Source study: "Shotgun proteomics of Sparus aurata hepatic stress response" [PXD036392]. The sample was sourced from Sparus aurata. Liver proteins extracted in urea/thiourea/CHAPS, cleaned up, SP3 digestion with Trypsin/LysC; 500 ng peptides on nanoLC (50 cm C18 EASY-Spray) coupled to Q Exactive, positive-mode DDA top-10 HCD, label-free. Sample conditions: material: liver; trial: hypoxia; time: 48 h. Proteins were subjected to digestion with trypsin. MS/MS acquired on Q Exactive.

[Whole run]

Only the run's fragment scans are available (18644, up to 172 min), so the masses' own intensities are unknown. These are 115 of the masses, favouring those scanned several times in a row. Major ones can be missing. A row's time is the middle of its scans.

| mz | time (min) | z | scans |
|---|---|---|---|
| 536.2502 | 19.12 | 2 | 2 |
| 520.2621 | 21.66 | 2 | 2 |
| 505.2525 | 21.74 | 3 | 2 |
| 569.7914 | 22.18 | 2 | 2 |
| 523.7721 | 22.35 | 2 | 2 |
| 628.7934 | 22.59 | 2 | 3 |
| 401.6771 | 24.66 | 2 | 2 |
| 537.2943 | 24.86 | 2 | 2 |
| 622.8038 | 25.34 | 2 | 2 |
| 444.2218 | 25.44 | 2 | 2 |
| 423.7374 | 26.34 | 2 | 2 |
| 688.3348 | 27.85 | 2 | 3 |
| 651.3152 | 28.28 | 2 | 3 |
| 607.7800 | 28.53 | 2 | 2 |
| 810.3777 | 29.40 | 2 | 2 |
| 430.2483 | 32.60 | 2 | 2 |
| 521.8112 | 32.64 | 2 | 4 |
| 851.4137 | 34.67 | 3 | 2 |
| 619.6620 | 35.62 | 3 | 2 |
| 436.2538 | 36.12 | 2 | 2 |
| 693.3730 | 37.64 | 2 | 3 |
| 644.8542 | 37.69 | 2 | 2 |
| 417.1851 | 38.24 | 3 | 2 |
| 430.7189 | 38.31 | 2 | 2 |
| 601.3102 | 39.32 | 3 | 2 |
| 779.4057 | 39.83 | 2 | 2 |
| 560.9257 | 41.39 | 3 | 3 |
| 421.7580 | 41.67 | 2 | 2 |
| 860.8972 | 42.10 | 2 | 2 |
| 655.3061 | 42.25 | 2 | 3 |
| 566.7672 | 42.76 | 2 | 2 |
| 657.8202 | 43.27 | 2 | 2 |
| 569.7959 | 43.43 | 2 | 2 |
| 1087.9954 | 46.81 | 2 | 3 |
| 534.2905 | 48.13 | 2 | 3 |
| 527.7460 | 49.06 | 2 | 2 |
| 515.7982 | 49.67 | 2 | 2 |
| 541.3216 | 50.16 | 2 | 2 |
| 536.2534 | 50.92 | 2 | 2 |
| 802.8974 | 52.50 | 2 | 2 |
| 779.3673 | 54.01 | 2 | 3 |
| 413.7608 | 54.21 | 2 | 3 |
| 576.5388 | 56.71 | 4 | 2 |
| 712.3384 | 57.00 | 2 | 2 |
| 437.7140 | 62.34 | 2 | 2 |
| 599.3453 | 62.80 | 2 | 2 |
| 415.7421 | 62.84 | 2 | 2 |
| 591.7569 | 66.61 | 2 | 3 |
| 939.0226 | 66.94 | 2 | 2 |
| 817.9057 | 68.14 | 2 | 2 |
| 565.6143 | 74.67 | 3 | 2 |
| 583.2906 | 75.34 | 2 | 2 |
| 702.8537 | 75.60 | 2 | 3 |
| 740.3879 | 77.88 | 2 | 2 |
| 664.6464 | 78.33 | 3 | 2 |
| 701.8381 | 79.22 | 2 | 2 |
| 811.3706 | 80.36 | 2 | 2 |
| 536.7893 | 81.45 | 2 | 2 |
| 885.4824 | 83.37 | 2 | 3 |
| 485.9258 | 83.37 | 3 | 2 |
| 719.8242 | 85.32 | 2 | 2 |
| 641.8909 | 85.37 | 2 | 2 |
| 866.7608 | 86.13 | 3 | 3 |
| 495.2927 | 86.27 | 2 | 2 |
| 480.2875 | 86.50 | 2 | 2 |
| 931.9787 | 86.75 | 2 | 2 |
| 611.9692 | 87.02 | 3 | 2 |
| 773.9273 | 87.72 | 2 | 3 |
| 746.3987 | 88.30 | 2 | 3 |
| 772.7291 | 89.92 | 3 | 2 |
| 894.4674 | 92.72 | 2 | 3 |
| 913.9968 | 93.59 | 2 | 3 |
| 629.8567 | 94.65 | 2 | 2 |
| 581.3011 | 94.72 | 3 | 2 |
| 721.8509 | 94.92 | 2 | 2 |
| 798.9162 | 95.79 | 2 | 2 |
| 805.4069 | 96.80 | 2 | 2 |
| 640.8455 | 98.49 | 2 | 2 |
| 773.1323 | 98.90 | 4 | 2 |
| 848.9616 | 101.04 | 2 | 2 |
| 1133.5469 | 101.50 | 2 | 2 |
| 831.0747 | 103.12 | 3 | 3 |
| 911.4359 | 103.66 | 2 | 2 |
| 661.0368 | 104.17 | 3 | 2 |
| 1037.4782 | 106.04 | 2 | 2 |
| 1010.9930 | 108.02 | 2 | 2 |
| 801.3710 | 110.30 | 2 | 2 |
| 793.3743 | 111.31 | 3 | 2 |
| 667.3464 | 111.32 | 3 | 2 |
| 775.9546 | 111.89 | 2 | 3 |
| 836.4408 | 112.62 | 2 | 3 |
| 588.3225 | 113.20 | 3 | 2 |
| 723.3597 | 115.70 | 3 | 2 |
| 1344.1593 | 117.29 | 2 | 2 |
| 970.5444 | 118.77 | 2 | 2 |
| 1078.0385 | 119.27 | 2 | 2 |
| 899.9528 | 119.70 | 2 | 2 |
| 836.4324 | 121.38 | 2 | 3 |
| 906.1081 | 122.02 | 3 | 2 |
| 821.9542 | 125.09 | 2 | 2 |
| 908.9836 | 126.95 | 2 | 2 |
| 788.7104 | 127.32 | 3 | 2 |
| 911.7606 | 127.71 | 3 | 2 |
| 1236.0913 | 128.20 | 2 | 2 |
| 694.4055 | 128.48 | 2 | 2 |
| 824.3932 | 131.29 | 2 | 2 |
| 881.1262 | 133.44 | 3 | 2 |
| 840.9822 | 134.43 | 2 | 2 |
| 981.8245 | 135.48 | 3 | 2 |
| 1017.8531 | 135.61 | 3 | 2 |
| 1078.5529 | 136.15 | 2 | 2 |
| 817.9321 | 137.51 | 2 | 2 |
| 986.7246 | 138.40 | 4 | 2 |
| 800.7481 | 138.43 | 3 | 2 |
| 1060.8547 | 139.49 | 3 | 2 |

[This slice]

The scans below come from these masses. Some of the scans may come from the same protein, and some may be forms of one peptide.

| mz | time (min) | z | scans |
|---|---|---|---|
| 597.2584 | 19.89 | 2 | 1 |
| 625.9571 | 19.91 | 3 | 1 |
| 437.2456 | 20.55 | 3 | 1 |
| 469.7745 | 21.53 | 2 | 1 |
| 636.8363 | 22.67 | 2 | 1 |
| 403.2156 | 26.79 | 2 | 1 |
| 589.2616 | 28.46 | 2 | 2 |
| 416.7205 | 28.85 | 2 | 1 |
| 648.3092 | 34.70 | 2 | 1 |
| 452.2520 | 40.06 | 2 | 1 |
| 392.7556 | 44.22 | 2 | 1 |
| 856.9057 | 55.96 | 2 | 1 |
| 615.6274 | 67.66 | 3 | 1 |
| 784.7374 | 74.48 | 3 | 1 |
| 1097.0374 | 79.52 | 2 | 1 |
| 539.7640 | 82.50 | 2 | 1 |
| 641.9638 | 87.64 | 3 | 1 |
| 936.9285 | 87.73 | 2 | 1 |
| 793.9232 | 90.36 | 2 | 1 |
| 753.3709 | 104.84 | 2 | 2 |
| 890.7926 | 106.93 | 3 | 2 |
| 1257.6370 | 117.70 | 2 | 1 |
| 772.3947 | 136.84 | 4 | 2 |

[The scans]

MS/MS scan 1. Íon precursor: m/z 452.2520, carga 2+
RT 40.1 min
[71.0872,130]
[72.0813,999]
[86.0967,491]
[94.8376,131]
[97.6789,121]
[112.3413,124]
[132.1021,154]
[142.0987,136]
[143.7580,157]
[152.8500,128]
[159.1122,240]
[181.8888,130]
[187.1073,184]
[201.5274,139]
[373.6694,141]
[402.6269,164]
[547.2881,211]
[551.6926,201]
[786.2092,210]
Fragment assignments:
y_5	547.2881
b_2 +VS	187.1073
a_2	159.1122
imm(V)	72.0813
imm(L/I)	86.0967
Best match: VSGIPTMAK (prob. 90%)
Protein: Agmatinase (putative) (AGMAT, A0A671TGI2)

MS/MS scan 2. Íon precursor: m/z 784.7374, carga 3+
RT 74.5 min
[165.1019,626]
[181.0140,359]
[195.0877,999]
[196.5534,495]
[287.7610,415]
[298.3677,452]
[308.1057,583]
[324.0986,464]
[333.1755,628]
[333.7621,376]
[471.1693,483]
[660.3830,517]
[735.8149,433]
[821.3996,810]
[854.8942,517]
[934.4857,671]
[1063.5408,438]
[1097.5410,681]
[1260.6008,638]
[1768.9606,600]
Fragment assignments:
y_3 +GEK	333.1755
b_2 +HG	195.0877
b_7	660.3830
b_17++	854.8942
Best match: HGPVGLVHVDAHADTSDVVLGEK (prob. 60%) / something else (prob. 40%)
Protein: Agmatinase (putative) (AGMAT, A0A671TGI2), if the peptide is right
Probably co-isolated: FC(cam)YYIGATSDAATK, 2+, precursor 784.36. Ions: b_2 308.1057, b_3 471.1693, y_9 821.3996, y_10 934.4857, y_11 1097.5410

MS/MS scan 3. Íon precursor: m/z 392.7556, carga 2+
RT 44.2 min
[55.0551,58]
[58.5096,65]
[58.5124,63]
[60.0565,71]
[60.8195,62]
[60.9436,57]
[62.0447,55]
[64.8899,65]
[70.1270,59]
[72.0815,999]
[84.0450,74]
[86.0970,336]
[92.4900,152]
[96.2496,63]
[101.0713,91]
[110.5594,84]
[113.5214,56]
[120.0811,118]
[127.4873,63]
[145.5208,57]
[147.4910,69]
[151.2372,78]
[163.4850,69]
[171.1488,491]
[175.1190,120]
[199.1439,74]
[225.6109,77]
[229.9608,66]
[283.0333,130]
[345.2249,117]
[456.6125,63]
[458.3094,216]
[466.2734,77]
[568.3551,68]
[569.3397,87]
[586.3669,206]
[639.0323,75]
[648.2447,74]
Fragment assignments:
y_1 +R	175.1190
y_3 +GL	345.2249
y_4 +I	458.3094
y_5 +Q	586.3669
b_2 +VV	199.1439
y_5-NH3	569.3397
a_2	171.1488
imm(V)	72.0815
imm(Q-NH3)	84.0450
imm(L/I)	86.0970
imm(Q)	101.0713
Best match: VVQIGLR (prob. 65%) / something else (prob. 35%)
Protein: Agmatinase (putative) (AGMAT, A0A671TGI2), if the peptide is right

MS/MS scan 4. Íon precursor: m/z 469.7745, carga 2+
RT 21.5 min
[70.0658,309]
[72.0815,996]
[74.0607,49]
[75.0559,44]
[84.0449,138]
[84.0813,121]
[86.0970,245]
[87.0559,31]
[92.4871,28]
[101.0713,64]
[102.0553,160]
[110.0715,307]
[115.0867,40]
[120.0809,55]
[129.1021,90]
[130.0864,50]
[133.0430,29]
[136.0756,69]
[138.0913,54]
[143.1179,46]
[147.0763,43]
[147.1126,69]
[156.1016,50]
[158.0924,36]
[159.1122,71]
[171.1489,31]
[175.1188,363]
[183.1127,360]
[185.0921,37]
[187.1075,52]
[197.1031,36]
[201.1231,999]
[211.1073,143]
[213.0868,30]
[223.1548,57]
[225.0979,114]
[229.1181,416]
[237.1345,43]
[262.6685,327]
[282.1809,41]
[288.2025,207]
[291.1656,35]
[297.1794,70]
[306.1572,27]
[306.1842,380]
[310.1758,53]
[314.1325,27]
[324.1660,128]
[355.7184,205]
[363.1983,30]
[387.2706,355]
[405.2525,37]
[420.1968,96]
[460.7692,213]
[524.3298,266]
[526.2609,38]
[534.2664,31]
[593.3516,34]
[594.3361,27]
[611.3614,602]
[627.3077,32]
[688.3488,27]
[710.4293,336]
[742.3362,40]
Fragment assignments:
y_1 +R	175.1188
y_2 +I	288.2025
y_3 +V	387.2706
y_4 +H	524.3298
y_4++	262.6685
y_5 +S	611.3614
y_5++	306.1842
y_6 +V	710.4293
y_6++	355.7184
y_7++ +V	405.2525
b_2 +EV	229.1181
y_1-NH3	158.0924
y_5-H2O	593.3516
y_5-NH3	594.3361
y_5-H2O++	297.1794
b_2-H2O	211.1073
b_3-H2O	310.1758
b_5-H2O	534.2664
a_1	102.0553
a_2	201.1231
p-H2O++	460.7692
VS-CO internal	159.1122
VS internal	187.1075
SH-CO internal	197.1031
SH internal	225.0979
HV internal	237.1345
VSH-H2O internal	306.1572
VSH internal	324.1660
imm(V)	72.0815
imm(E-H2O)	84.0449
imm(L/I)	86.0970
imm(H)	110.0715
Best match: EVVSHVIR (prob. 99%)
Protein: 4-hydroxyphenylpyruvate dioxygenase (hpda, A0A671TRB6)

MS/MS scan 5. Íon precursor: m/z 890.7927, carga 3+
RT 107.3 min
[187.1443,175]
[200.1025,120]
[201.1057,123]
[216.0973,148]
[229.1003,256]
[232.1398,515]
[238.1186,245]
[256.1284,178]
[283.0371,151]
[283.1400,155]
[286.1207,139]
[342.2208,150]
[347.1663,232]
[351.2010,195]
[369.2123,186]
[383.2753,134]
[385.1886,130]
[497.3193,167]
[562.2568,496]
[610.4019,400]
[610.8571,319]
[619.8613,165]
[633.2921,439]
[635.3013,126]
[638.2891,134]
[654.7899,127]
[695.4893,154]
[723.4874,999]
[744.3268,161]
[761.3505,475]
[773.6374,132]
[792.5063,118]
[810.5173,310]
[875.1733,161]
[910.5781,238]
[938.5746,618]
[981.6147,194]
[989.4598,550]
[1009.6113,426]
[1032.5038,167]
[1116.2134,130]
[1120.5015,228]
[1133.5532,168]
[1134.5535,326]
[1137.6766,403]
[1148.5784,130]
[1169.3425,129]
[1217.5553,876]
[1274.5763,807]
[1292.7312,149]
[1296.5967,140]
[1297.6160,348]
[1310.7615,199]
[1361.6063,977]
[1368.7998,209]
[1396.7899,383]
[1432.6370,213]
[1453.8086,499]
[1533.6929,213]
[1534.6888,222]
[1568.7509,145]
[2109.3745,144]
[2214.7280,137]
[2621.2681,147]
Fragment assignments:
y_2 +GR	232.1398
y_3 +D	347.1663
y_4++ +Q	238.1186
y_5 +S	562.2568
y_6 +A	633.2921
y_7 +Q	761.3505
y_9 +VE	989.4598
y_10 +M	1120.5015
y_11 +P	1217.5553
y_12 +G	1274.5763
y_13 +S	1361.6063
y_14 +A	1432.6370
y_15 +T	1533.6929
b_3 +RLL	383.2753
b_4 +N	497.3193
b_5 +L	610.4019
b_6 +L	723.4874
b_7 +S	810.5173
b_8 +Q	938.5746
b_9 +A	1009.6113
b_10 +Q	1137.6766
b_11++ +T	619.8613
b_13 +AS	1396.7899
b_14 +G	1453.8086
y_7-NH3	744.3268
b_7-H2O	792.5063
b_11-H2O++	610.8571
b_12-NH3	1292.7312
a_6	695.4893
a_8	910.5781
a_9	981.6147
a_13	1368.7998
QA internal	200.1025
PM-CO internal	201.1057
SQ internal	216.0973
PM internal	229.1003
GPM internal	286.1207
GPMV internal	385.1886
y_15 isotope	1534.6888
Best match: RLLNLLSQAQTASGPMVEQASQDGR (prob. 99%)
Protein: Apolipoprotein A-II (apoa2, A0A671WM58)

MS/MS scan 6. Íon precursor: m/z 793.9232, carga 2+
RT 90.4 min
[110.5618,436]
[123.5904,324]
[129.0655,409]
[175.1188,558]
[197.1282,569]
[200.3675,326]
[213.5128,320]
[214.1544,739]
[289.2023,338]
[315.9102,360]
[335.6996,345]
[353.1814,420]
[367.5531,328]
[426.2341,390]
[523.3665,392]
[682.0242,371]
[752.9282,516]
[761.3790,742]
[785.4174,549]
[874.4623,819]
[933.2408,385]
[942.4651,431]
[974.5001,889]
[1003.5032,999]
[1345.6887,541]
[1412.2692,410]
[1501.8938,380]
Fragment assignments:
y_1 +R	175.1188
y_6	761.3790
y_7 +I	874.4623
y_8 +E	1003.5032
y_11 +QTL	1345.6887
b_3-NH3	353.1814
a_2	214.1544
Best match: QIQTLEIELESQR (prob. 90%)
Protein: Keratin 18a, tandem duplicate 1 (LOC115585319, A0A671U6B7) (or a close relative)

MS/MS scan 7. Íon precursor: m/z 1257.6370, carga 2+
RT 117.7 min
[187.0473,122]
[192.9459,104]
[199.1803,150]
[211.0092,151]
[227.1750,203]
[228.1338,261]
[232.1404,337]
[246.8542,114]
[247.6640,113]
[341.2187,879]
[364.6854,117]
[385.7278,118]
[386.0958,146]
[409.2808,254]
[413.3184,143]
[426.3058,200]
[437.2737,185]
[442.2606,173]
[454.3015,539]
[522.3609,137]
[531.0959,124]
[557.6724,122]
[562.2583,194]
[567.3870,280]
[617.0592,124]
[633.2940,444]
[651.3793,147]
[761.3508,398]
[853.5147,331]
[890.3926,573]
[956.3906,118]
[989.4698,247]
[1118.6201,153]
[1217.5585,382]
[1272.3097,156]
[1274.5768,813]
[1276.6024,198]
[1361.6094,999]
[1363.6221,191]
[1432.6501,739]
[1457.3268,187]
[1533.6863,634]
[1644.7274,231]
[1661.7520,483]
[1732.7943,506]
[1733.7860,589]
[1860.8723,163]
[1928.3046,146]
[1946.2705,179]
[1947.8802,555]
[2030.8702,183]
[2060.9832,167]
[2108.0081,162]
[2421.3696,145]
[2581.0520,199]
Compared with scan 5, the neutral mass is about 156.10 Da lighter. Recurring here: that scan's y_6, y_7, y_9, y_11, y_12, y_13, y_14 and y_15. Moved by the same mass: that scan's b_3 to 227.1750 (b_2 here), b_4 to 341.2187 (b_3 here), b_5 to 454.3015 (b_4 here), b_6 to 567.3870 (b_5 here), b_9 to 853.5147 (b_8 here).
Fragment assignments:
y_2 +GR	232.1404
y_5 +SQD	562.2583
y_6 +A	633.2940
y_7 +Q	761.3508
y_8 +E	890.3926
y_9 +V	989.4698
y_11 +PM	1217.5585
y_12 +G	1274.5768
y_13 +S	1361.6094
y_14 +A	1432.6501
y_15 +T	1533.6863
y_16 +Q	1661.7520
y_17 +A	1732.7943
y_19 +SQ	1947.8802
y_20 +L	2060.9832
b_2 +LL	227.1750
b_3 +N	341.2187
b_4 +L	454.3015
b_5 +L	567.3870
b_8 +SQA	853.5147
y_16-NH3	1644.7274
b_4-NH3	437.2737
a_2	199.1803
a_4	426.3058
LN internal	228.1338
y_17 isotope	1733.7860
Best match: LLNLLSQAQTASGPMVEQASQDGR (prob. 99%)
Protein: Apolipoprotein A-II (apoa2, A0A671WM58)

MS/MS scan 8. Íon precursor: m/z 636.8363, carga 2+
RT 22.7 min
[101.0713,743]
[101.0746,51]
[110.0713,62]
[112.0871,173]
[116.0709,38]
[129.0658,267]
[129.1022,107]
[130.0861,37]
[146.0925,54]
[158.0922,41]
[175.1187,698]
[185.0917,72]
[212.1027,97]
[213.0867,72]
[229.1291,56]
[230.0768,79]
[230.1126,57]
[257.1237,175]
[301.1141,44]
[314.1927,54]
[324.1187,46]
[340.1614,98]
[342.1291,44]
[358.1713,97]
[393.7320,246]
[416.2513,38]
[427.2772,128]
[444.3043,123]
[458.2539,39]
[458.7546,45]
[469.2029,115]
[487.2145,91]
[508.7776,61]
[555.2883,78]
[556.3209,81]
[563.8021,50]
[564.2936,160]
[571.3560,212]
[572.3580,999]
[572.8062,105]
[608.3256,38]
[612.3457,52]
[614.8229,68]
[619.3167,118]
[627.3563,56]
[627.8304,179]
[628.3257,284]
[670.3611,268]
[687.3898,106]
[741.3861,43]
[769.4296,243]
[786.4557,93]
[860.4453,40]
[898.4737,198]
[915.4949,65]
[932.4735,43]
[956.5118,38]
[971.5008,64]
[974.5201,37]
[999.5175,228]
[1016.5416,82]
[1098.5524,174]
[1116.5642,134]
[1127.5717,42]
Fragment assignments:
y_1 +R	175.1187
y_3 +LR	444.3043
y_5 +NE	687.3898
y_6 +V	786.4557
y_6++	393.7320
y_7 +E	915.4949
y_7++	458.2539
y_8 +T	1016.5416
y_8++	508.7776
y_9++ +Q	572.8062
y_10++ +A	608.3256
b_2 +GA	129.0658
b_3 +Q	257.1237
b_4 +T	358.1713
b_5 +E	487.2145
b_10	1098.5524
y_1-NH3	158.0922
y_2-NH3	314.1927
y_3-NH3	427.2772
y_4-NH3	556.3209
y_5-NH3	670.3611
y_6-NH3	769.4296
y_7-NH3	898.4737
y_8-NH3	999.5175
y_9-NH3	1127.5717
y_9-H2O++	563.8021
y_9-NH3++	564.2936
b_4-H2O	340.1614
b_5-H2O	469.2029
a_2	101.0713
a_3	229.1291
p-H2O++	627.8304
p-NH3++	628.3257
QT-H2O internal	212.1027
QT internal	230.1126
imm(R-NH3)	112.0871
y_7++ isotope	458.7546
Best match: GAQTEVNELRR (prob. 99%)
Protein: Keratin 18a, tandem duplicate 1 (LOC115585319, A0A671U6B7) (or a close relative)

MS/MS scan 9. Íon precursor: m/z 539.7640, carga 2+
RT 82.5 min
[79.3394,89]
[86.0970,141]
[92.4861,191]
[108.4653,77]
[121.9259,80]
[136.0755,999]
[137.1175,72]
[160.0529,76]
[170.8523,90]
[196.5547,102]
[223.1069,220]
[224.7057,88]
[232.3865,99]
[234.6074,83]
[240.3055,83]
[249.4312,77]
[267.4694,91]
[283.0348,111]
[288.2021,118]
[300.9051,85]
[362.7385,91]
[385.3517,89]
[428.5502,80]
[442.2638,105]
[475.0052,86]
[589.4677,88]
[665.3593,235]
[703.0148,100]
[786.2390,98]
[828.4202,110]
Fragment assignments:
y_2 +LR	288.2021
y_5 +TFE	665.3593
y_6 +Y	828.4202
a_2	223.1069
imm(L/I)	86.0970
imm(Y)	136.0755
Best match: YSYTFELR (prob. 90%)
Protein: Carboxypeptidase A1 (CPA1, A0A671V097)

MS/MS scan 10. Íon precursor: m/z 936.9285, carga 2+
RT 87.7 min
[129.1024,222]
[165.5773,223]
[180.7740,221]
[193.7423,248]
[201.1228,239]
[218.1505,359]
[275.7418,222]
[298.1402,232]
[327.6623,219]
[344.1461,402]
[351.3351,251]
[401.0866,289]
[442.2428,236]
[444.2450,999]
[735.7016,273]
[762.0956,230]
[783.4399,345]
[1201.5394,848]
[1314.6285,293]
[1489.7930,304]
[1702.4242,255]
Fragment assignments:
y_2 +AK	218.1505
y_4 +PE	444.2450
y_11	1201.5394
y_12 +L	1314.6285
b_3 +LDD	344.1461
y_1-H2O	129.1024
a_2	201.1228
PEA internal	298.1402
Best match: LDDSQLGSTDYSFPEAK (prob. 90%)
Protein: Plakophilin 3b (LOC115579851, A0A671UC39)

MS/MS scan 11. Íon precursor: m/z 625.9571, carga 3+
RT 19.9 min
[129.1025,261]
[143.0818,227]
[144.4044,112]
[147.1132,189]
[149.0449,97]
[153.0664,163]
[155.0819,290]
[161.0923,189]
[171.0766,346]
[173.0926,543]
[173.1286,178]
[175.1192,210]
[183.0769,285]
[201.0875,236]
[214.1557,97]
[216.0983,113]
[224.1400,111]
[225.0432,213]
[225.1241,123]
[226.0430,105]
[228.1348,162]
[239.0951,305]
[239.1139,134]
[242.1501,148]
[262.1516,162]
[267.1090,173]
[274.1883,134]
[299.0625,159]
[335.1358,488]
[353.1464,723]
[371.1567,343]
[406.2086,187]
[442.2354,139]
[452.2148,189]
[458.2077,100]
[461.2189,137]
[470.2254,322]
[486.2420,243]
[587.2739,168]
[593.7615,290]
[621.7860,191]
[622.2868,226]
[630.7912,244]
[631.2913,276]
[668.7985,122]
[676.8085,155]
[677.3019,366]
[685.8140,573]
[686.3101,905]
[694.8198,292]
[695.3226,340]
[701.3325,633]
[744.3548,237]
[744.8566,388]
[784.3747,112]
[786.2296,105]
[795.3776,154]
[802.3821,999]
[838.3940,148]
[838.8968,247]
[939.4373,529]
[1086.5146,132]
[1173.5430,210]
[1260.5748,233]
Fragment assignments:
y_1 +R	175.1192
y_2 +S	262.1516
y_4 +SH	486.2420
y_6 +SQ	701.3325
y_7 +T	802.3821
y_8 +H	939.4373
y_8++	470.2254
y_9 +F	1086.5146
y_10 +S	1173.5430
y_10++	587.2739
y_11 +S	1260.5748
y_11++	630.7912
y_12++ +Q	694.8198
y_13++ +V	744.3548
y_15++ +ST	838.3940
b_2 +EA	201.0875
y_7-H2O	784.3747
y_8-H2O++	461.2189
y_11-H2O++	621.7860
y_12-H2O++	685.8140
b_2-H2O	183.0769
b_4-H2O	371.1567
a_2	173.0926
QS internal	216.0983
VQ internal	228.1348
HT internal	239.1139
y_11-H2O++ isotope	622.2868
y_11++ isotope	631.2913
y_12-H2O++ isotope	686.3101
y_12++ isotope	695.3226
y_13++ isotope	744.8566
y_15++ isotope	838.8968
Best match: EASTVQSSFHTSQSHSR (prob. 99%)
Protein: Plakophilin 3b (LOC115579851, A0A671UC39)

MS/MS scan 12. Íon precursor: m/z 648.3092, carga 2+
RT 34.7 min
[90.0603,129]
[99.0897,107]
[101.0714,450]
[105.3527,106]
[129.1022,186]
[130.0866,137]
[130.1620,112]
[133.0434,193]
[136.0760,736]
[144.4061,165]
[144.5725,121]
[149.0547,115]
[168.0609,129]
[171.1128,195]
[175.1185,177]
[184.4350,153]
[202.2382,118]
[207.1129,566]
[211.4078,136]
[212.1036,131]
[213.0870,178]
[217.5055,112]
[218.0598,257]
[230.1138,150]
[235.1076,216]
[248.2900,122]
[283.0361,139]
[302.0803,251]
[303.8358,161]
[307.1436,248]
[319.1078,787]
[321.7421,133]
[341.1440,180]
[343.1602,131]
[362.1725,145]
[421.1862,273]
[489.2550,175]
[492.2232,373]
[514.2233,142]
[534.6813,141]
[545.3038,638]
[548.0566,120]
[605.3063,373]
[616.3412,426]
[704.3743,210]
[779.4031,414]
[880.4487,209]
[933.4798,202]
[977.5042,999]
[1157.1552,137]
Fragment assignments:
y_1 +R	175.1185
y_5	545.3038
y_6 +A	616.3412
y_7 +Y	779.4031
y_8 +T	880.4487
y_9 +P	977.5042
y_9++	489.2550
b_2 +C(cam)G	218.0598
b_3 +T	319.1078
a_1	133.0434
YA-CO internal	207.1129
YA internal	235.1076
PTY internal	362.1725
imm(Y)	136.0760
Best match: C(cam)GTPTYAPSVSR (prob. 99%)
Protein: Proproteinase E-like (LOC115591486, A0A671WL09)

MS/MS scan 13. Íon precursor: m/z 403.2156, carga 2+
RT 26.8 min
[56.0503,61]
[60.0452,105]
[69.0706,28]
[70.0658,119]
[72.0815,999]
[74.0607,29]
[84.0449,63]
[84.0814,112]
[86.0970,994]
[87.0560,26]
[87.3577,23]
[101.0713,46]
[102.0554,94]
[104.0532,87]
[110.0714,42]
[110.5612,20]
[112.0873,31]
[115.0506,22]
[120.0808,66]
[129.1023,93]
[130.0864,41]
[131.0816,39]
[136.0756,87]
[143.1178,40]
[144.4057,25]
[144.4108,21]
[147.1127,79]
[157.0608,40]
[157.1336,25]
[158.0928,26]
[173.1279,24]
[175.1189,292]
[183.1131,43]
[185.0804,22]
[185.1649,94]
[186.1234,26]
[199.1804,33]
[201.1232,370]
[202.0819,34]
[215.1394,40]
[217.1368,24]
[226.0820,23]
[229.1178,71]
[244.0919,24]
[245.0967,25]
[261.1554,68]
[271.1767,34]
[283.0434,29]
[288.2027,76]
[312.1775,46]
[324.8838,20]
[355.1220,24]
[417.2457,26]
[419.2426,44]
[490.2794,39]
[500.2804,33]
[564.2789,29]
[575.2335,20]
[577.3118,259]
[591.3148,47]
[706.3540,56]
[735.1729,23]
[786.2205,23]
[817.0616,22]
Fragment assignments:
y_1 +R	175.1189
y_2 +L	288.2027
y_3 +M	419.2426
y_4 +A	490.2794
y_5 +S	577.3118
y_6 +E	706.3540
b_2 +VE	229.1178
y_1-NH3	158.0928
y_2-NH3	271.1767
a_2	201.1232
imm(S)	60.0452
imm(V)	72.0815
imm(E-H2O)	84.0449
imm(L/I)	86.0970
imm(E)	102.0554
imm(M)	104.0532
imm(R-NH3)	112.0873
Best match: VESAMLR (prob. 95%)
Protein: Agmatinase (putative) (AGMAT, A0A671TGI2)

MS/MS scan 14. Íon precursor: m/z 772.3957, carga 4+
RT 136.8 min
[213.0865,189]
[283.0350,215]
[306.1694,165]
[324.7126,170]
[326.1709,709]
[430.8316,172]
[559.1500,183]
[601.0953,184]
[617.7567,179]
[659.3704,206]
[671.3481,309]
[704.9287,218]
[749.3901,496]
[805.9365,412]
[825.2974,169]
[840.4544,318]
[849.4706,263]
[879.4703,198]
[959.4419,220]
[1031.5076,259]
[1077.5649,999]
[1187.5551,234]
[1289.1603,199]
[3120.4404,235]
Fragment assignments:
y_13++	671.3481
y_15++ +GV	749.3901
y_16++ +I	805.9365
y_17++ +F	879.4703
b_9	959.4419
b_11 +LD	1187.5551
y_8-H2O	840.4544
PID internal	326.1709
Best match: LPFQETADGLDAAFIGVPIDTGTSNRPGAR (prob. 60%) / something else (prob. 40%)
Protein: Agmatinase (putative) (AGMAT, A0A671TGI2), if the peptide is right

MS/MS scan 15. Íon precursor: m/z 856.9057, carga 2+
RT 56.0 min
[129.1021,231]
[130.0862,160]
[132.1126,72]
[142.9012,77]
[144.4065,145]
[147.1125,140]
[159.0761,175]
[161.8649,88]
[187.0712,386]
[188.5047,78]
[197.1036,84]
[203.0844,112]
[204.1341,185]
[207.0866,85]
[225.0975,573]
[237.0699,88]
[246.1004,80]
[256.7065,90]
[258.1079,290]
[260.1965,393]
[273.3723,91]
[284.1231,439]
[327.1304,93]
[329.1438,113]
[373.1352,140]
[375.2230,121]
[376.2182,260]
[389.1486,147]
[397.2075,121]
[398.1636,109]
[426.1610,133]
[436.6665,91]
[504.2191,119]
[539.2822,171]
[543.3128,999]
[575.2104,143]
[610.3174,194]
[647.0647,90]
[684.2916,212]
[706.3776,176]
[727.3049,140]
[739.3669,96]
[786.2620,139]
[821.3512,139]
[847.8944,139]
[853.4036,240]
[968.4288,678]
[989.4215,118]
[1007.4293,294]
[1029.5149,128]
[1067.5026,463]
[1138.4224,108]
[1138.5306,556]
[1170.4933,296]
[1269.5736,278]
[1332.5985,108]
Fragment assignments:
y_1 +K	147.1125
y_2 +L	260.1965
y_3 +D	375.2230
y_5 +PA	543.3128
y_6 +Y	706.3776
y_8 +HW	1029.5149
b_2 +HS	225.0975
b_7	684.2916
b_8 +H	821.3512
b_9 +W	1007.4293
b_9++	504.2191
b_10 +Y	1170.4933
b_13++ +PAD	727.3049
y_1-H2O	129.1021
y_1-NH3	130.0862
b_2-H2O	207.0866
b_9-H2O	989.4215
a_2	197.1036
p-H2O++	847.8944
PAD internal	284.1231
PADL internal	397.2075
Best match: HSSSVADHWYPADLK (prob. 99%)
Protein: glutathione transferase (gstt1a, A0A671X715)

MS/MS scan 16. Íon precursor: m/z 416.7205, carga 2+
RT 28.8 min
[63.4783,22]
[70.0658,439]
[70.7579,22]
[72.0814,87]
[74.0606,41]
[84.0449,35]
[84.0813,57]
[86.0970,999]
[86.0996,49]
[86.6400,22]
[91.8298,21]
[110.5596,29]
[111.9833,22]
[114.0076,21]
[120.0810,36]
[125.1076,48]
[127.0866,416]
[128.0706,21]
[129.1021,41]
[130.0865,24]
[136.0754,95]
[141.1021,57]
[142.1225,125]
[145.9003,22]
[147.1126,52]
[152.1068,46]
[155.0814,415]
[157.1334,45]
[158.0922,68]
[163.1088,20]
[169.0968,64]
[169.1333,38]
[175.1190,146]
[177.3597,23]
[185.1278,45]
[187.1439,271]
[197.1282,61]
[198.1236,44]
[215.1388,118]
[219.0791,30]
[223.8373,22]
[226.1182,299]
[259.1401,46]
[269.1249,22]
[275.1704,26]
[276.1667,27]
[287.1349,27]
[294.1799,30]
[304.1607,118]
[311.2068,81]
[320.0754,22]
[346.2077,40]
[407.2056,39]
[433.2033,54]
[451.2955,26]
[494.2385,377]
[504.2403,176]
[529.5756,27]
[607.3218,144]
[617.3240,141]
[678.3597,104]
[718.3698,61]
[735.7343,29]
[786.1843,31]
Fragment assignments:
y_1 +R	175.1190
y_2 +T	276.1667
y_3 +M	407.2056
y_4 +S	494.2385
y_5 +I	607.3218
y_6 +A	678.3597
b_2 +GP	155.0814
b_3 +A	226.1182
y_1-NH3	158.0922
y_2-NH3	259.1401
a_2	127.0866
a_3	198.1236
PA-CO internal	141.1021
AI-CO internal	157.1334
PA internal	169.0968
AI internal	185.1278
SM internal	219.0791
imm(P)	70.0658
imm(T)	74.0606
imm(L/I)	86.0970
Best match: GPAISMTR (prob. 99%)
Protein: Keratin 18a, tandem duplicate 1 (LOC115585319, A0A671U6B7) (or a close relative)

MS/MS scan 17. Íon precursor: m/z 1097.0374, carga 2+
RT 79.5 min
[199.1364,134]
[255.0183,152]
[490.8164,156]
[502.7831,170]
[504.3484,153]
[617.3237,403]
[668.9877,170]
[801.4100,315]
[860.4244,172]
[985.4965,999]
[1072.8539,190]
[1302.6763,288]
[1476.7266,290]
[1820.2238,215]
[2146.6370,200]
Fragment assignments:
y_6	617.3237
y_8 +PS	801.4100
y_10 +PS	985.4965
y_13 +GFL	1302.6763
y_15 +SS	1476.7266
Best match: SPSSTSGLSSGFLPSPSPSQSAK (prob. 60%) / something else (prob. 40%)
Protein: Coronin (CORO7, A0A671YCA1), if the peptide is right

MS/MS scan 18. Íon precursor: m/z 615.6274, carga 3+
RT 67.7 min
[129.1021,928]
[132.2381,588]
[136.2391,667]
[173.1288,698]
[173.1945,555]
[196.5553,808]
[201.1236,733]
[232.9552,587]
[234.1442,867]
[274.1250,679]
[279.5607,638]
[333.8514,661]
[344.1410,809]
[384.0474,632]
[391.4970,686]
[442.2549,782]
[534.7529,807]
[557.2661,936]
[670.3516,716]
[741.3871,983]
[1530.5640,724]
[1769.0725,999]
Fragment assignments:
y_2 +SK	234.1442
y_5 +HAD	557.2661
y_6 +I	670.3516
y_7 +A	741.3871
b_2 +IS	201.1236
y_1-H2O	129.1021
a_2	173.1288
Best match: ISNSDEDPFVAIHADSK (prob. 90%)
Protein: Alpha-amylase (LOC115571918, A0A671YDE8)

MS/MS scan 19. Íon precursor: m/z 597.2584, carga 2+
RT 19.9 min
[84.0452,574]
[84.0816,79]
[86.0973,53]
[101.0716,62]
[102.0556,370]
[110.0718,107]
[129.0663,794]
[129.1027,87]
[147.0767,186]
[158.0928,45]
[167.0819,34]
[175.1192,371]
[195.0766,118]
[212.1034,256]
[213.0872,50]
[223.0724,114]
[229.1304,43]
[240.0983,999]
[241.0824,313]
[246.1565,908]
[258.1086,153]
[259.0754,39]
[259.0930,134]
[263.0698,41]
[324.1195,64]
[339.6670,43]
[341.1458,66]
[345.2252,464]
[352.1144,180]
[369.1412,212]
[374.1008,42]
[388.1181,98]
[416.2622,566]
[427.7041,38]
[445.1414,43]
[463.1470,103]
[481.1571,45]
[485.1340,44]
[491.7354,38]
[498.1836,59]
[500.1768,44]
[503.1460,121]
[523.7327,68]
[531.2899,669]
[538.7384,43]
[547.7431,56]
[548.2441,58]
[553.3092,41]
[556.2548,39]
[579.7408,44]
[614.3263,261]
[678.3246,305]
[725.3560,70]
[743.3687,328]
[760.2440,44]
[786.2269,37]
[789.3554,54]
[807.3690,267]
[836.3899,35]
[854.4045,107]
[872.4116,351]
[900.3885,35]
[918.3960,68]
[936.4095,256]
Fragment assignments:
y_1 +R	175.1192
y_2 +A	246.1565
y_3 +V	345.2252
y_4 +A	416.2622
y_5 +D	531.2899
y_6 +M(ox)	678.3246
y_6++	339.6670
y_7 +E	807.3690
y_8 +E	936.4095
b_2 +EQ	258.1086
y_1-NH3	158.0928
y_2-NH3	229.1304
y_6-CH4SO	614.3263
y_7-CH4SO	743.3687
y_7-H2O	789.3554
y_8-CH4SO	872.4116
y_8-H2O	918.3960
y_9-H2O++	523.7327
b_2-H2O	240.0983
b_2-NH3	241.0824
b_3-H2O	369.1412
b_4-H2O	498.1836
b_6-H2O	760.2440
a_1	102.0556
EE internal	259.0930
M(ox)D internal	263.0698
EM(ox)DA internal	463.1470
imm(E-H2O)	84.0452
imm(Q)	101.0716
Best match: EQEEM(ox)DAVAR (prob. 99%)
Protein: Carboxypeptidase A1 (CPA1, A0A671V097)

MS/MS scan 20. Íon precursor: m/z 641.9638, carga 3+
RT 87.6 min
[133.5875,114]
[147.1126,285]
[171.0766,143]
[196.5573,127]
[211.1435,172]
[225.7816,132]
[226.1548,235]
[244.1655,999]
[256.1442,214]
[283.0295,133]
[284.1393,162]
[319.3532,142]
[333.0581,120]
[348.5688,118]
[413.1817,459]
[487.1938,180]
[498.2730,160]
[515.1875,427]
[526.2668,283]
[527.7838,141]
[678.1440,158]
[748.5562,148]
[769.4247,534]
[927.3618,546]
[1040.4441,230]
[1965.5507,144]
Fragment assignments: nothing assigned
Best match: unidentified

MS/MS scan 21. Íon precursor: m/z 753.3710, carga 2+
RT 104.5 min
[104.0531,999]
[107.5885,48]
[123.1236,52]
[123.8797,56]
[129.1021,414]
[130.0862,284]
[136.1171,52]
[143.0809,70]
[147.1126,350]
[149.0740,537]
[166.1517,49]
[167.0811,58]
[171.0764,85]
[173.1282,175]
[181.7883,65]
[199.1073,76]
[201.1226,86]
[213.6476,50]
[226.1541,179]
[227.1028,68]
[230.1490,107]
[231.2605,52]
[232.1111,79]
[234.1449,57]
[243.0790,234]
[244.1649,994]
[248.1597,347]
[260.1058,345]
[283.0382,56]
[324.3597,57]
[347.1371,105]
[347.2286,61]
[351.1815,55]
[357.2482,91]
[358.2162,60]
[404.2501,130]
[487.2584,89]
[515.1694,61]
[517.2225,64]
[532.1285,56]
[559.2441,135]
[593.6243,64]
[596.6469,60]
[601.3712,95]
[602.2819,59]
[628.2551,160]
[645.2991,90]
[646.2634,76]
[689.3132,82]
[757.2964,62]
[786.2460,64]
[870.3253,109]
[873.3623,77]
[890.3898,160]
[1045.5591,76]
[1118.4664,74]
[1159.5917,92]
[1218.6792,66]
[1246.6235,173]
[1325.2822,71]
Fragment assignments:
y_1 +K	147.1126
y_2 +P	244.1649
y_3 +I	357.2482
y_5 +ML	601.3712
y_9	1045.5591
y_10 +N	1159.5917
y_11 +S	1246.6235
b_2 +MQ	260.1058
b_3 +S	347.1371
y_1-H2O	129.1021
y_1-NH3	130.0862
y_2-H2O	226.1541
b_2-NH3	243.0790
a_2	232.1111
MLI internal	358.2162
LEML internal	487.2584
imm(M)	104.0531
Best match: MQSNSDLEMLIPK (prob. 99%)
Protein: glutathione transferase (gstt1a, A0A671X715)

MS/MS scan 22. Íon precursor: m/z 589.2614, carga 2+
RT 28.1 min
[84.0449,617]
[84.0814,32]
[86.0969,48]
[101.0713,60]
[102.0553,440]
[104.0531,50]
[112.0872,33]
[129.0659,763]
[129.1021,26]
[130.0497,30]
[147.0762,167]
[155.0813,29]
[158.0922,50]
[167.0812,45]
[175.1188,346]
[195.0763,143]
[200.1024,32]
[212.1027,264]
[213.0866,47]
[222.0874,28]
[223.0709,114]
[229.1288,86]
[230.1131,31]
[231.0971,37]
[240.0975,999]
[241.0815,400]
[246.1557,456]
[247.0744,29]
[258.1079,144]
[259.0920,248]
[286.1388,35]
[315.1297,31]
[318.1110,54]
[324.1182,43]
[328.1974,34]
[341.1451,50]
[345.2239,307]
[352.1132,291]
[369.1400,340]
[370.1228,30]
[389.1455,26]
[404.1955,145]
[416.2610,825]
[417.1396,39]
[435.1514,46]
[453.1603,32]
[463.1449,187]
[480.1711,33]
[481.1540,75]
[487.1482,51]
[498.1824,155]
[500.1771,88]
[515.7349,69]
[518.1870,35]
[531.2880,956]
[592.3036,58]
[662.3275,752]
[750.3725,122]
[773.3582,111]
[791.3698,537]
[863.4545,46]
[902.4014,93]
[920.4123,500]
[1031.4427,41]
Against scan 19, the neutral mass is about 15.99 Da lighter. Recurring here: scan 19's b_2, y_1, y_2, y_3, y_4 and y_5. Shifted by that mass: scan 19's y_6 to 662.3275, y_7 to 791.3698, y_8 to 920.4123.
Fragment assignments:
y_1 +R	175.1188
y_2 +A	246.1557
y_3 +V	345.2239
y_4 +A	416.2610
y_5 +D	531.2880
y_6 +M	662.3275
y_7 +E	791.3698
y_8 +E	920.4123
b_2 +EQ	258.1079
y_1-NH3	158.0922
y_2-NH3	229.1288
y_3-NH3	328.1974
y_7-H2O	773.3582
y_8-H2O	902.4014
y_9-NH3	1031.4427
y_9-H2O++	515.7349
b_2-H2O	240.0975
b_2-NH3	241.0815
b_3-H2O	369.1400
b_3-NH3	370.1228
b_4-H2O	498.1824
a_1	102.0553
a_2	230.1131
EE-CO internal	231.0971
MD internal	247.0744
EE internal	259.0920
DAV internal	286.1388
MDA internal	318.1110
QEEM internal	518.1870
imm(E-H2O)	84.0449
imm(Q)	101.0713
imm(M)	104.0531
imm(R-NH3)	112.0872
Best match: EQEEMDAVAR (prob. 99%)
Protein: Carboxypeptidase A1 (CPA1, A0A671V097)

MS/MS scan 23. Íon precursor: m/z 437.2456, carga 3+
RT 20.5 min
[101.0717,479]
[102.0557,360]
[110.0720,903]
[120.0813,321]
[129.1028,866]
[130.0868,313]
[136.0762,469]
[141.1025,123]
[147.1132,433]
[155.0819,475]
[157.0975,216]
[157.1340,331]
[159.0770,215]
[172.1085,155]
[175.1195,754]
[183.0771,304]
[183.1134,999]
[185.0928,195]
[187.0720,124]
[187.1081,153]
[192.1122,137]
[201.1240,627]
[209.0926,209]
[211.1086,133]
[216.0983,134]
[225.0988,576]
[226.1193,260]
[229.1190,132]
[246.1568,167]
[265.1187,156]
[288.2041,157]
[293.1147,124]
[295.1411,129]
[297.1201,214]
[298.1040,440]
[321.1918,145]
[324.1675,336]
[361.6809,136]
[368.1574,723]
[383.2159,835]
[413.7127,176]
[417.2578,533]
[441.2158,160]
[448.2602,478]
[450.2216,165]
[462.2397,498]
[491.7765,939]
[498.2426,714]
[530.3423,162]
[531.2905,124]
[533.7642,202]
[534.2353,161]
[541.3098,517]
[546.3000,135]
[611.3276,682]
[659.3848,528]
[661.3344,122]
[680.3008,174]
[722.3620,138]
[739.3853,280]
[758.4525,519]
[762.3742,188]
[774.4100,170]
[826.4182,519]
Against scan 4, this peptide measures about 371.18 Da heavier. The peaks in common include that scan's b_2. Moved by the same mass, divided by the ion's charge: scan 4's y_1 to 546.3000 (y_4 here), y_2 to 659.3848 (y_5 here), y_3 to 758.4525 (y_6 here), y_4++ to 448.2602 (y_7++ here), y_5++ to 491.7765 (y_8++ here).
Fragment assignments:
y_1 +K	147.1132
y_4 +RQD	546.3000
y_5 +I	659.3848
y_6 +V	758.4525
y_7++ +H	448.2602
y_8++ +S	491.7765
y_9++ +V	541.3098
b_2 +EV	229.1190
y_1-H2O	129.1028
y_1-NH3	130.0868
y_5-H2O++	321.1918
b_2-H2O	211.1086
a_1	102.0557
a_2	201.1240
VSH internal	324.1675
imm(Q)	101.0717
imm(H)	110.0720
Best match: EVVSHVIRQDK (prob. 99%)
Protein: 4-hydroxyphenylpyruvate dioxygenase (hpda, A0A671TRB6)

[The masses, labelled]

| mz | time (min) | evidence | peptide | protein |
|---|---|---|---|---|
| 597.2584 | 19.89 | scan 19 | EQEEM(ox)DAVAR | CPA1 |
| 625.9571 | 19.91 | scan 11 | EASTVQSSFHTSQSHSR | Plakophilin 3b (A0A671UC39) |
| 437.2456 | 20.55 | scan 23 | EVVSHVIRQDK | hpda |
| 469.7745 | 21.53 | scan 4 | EVVSHVIR | hpda |
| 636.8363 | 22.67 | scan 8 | GAQTEVNELRR | Keratin 18a, tandem duplicate 1 (A0A671U6B7) (or a close relative) |
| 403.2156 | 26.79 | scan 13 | VESAMLR | AGMAT |
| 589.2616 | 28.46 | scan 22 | EQEEMDAVAR | CPA1 |
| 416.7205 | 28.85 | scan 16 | GPAISMTR | Keratin 18a, tandem duplicate 1 (A0A671U6B7) (or a close relative) |
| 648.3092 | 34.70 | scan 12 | C(cam)GTPTYAPSVSR | Proproteinase E-like (A0A671WL09) |
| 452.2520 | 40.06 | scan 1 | VSGIPTMAK | AGMAT |
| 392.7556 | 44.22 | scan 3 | VVQIGLR (uncertain) | AGMAT, if the peptide is right |
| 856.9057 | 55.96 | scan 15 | HSSSVADHWYPADLK | gstt1a |
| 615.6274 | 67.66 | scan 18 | ISNSDEDPFVAIHADSK | Alpha-amylase (A0A671YDE8) |
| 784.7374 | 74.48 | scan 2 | HGPVGLVHVDAHADTSDVVLGEK (uncertain) | AGMAT, if the peptide is right |
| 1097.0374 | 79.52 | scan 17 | SPSSTSGLSSGFLPSPSPSQSAK (uncertain) | CORO7, if the peptide is right |
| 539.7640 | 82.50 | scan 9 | YSYTFELR | CPA1 |
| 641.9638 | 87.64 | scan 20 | not assigned | - |
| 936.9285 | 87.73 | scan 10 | LDDSQLGSTDYSFPEAK | Plakophilin 3b (A0A671UC39) |
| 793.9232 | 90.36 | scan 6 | QIQTLEIELESQR | Keratin 18a, tandem duplicate 1 (A0A671U6B7) (or a close relative) |
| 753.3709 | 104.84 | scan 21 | MQSNSDLEMLIPK | gstt1a |
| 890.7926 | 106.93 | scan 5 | RLLNLLSQAQTASGPMVEQASQDGR | apoa2 |
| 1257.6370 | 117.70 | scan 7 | LLNLLSQAQTASGPMVEQASQDGR | apoa2 |
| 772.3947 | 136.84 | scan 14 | LPFQETADGLDAAFIGVPIDTGTSNRPGAR (uncertain) | AGMAT, if the peptide is right |

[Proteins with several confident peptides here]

- Scans 1 and 13: 2 peptides of Agmatinase (putative) (AGMAT, A0A671TGI2). These scans cover residues 59-67 and 105-111 of its 358 residues. Scans 2, 3 and 14 may belong here too.
- Scans 4 and 23: 2 peptides of 4-hydroxyphenylpyruvate dioxygenase (hpda, A0A671TRB6). These scans cover residues 56-66 of its 395 residues.
- Scans 5 and 7: 2 peptides of Apolipoprotein A-II (apoa2, A0A671WM58). These scans cover residues 76-100 of its 176 residues.
- Scans 6, 8 and 16: 3 peptides of Keratin 18a, tandem duplicate 1 (LOC115585319, A0A671U6B7). These scans cover residues 16-23 and 292-315 of its 427 residues.
- Scans 9, 19 and 22: 2 peptides of Carboxypeptidase A1 (CPA1, A0A671V097). These scans cover residues 112-121 and 388-395 of its 432 residues.
- Scans 10 and 11: 2 peptides of Plakophilin 3b (LOC115579851, A0A671UC39). These scans cover residues 61-77 and 126-142 of its 779 residues.
- Scans 15 and 21: 2 peptides of glutathione transferase (gstt1a, A0A671X715). These scans cover residues 116-130 and 264-276 of its 282 residues.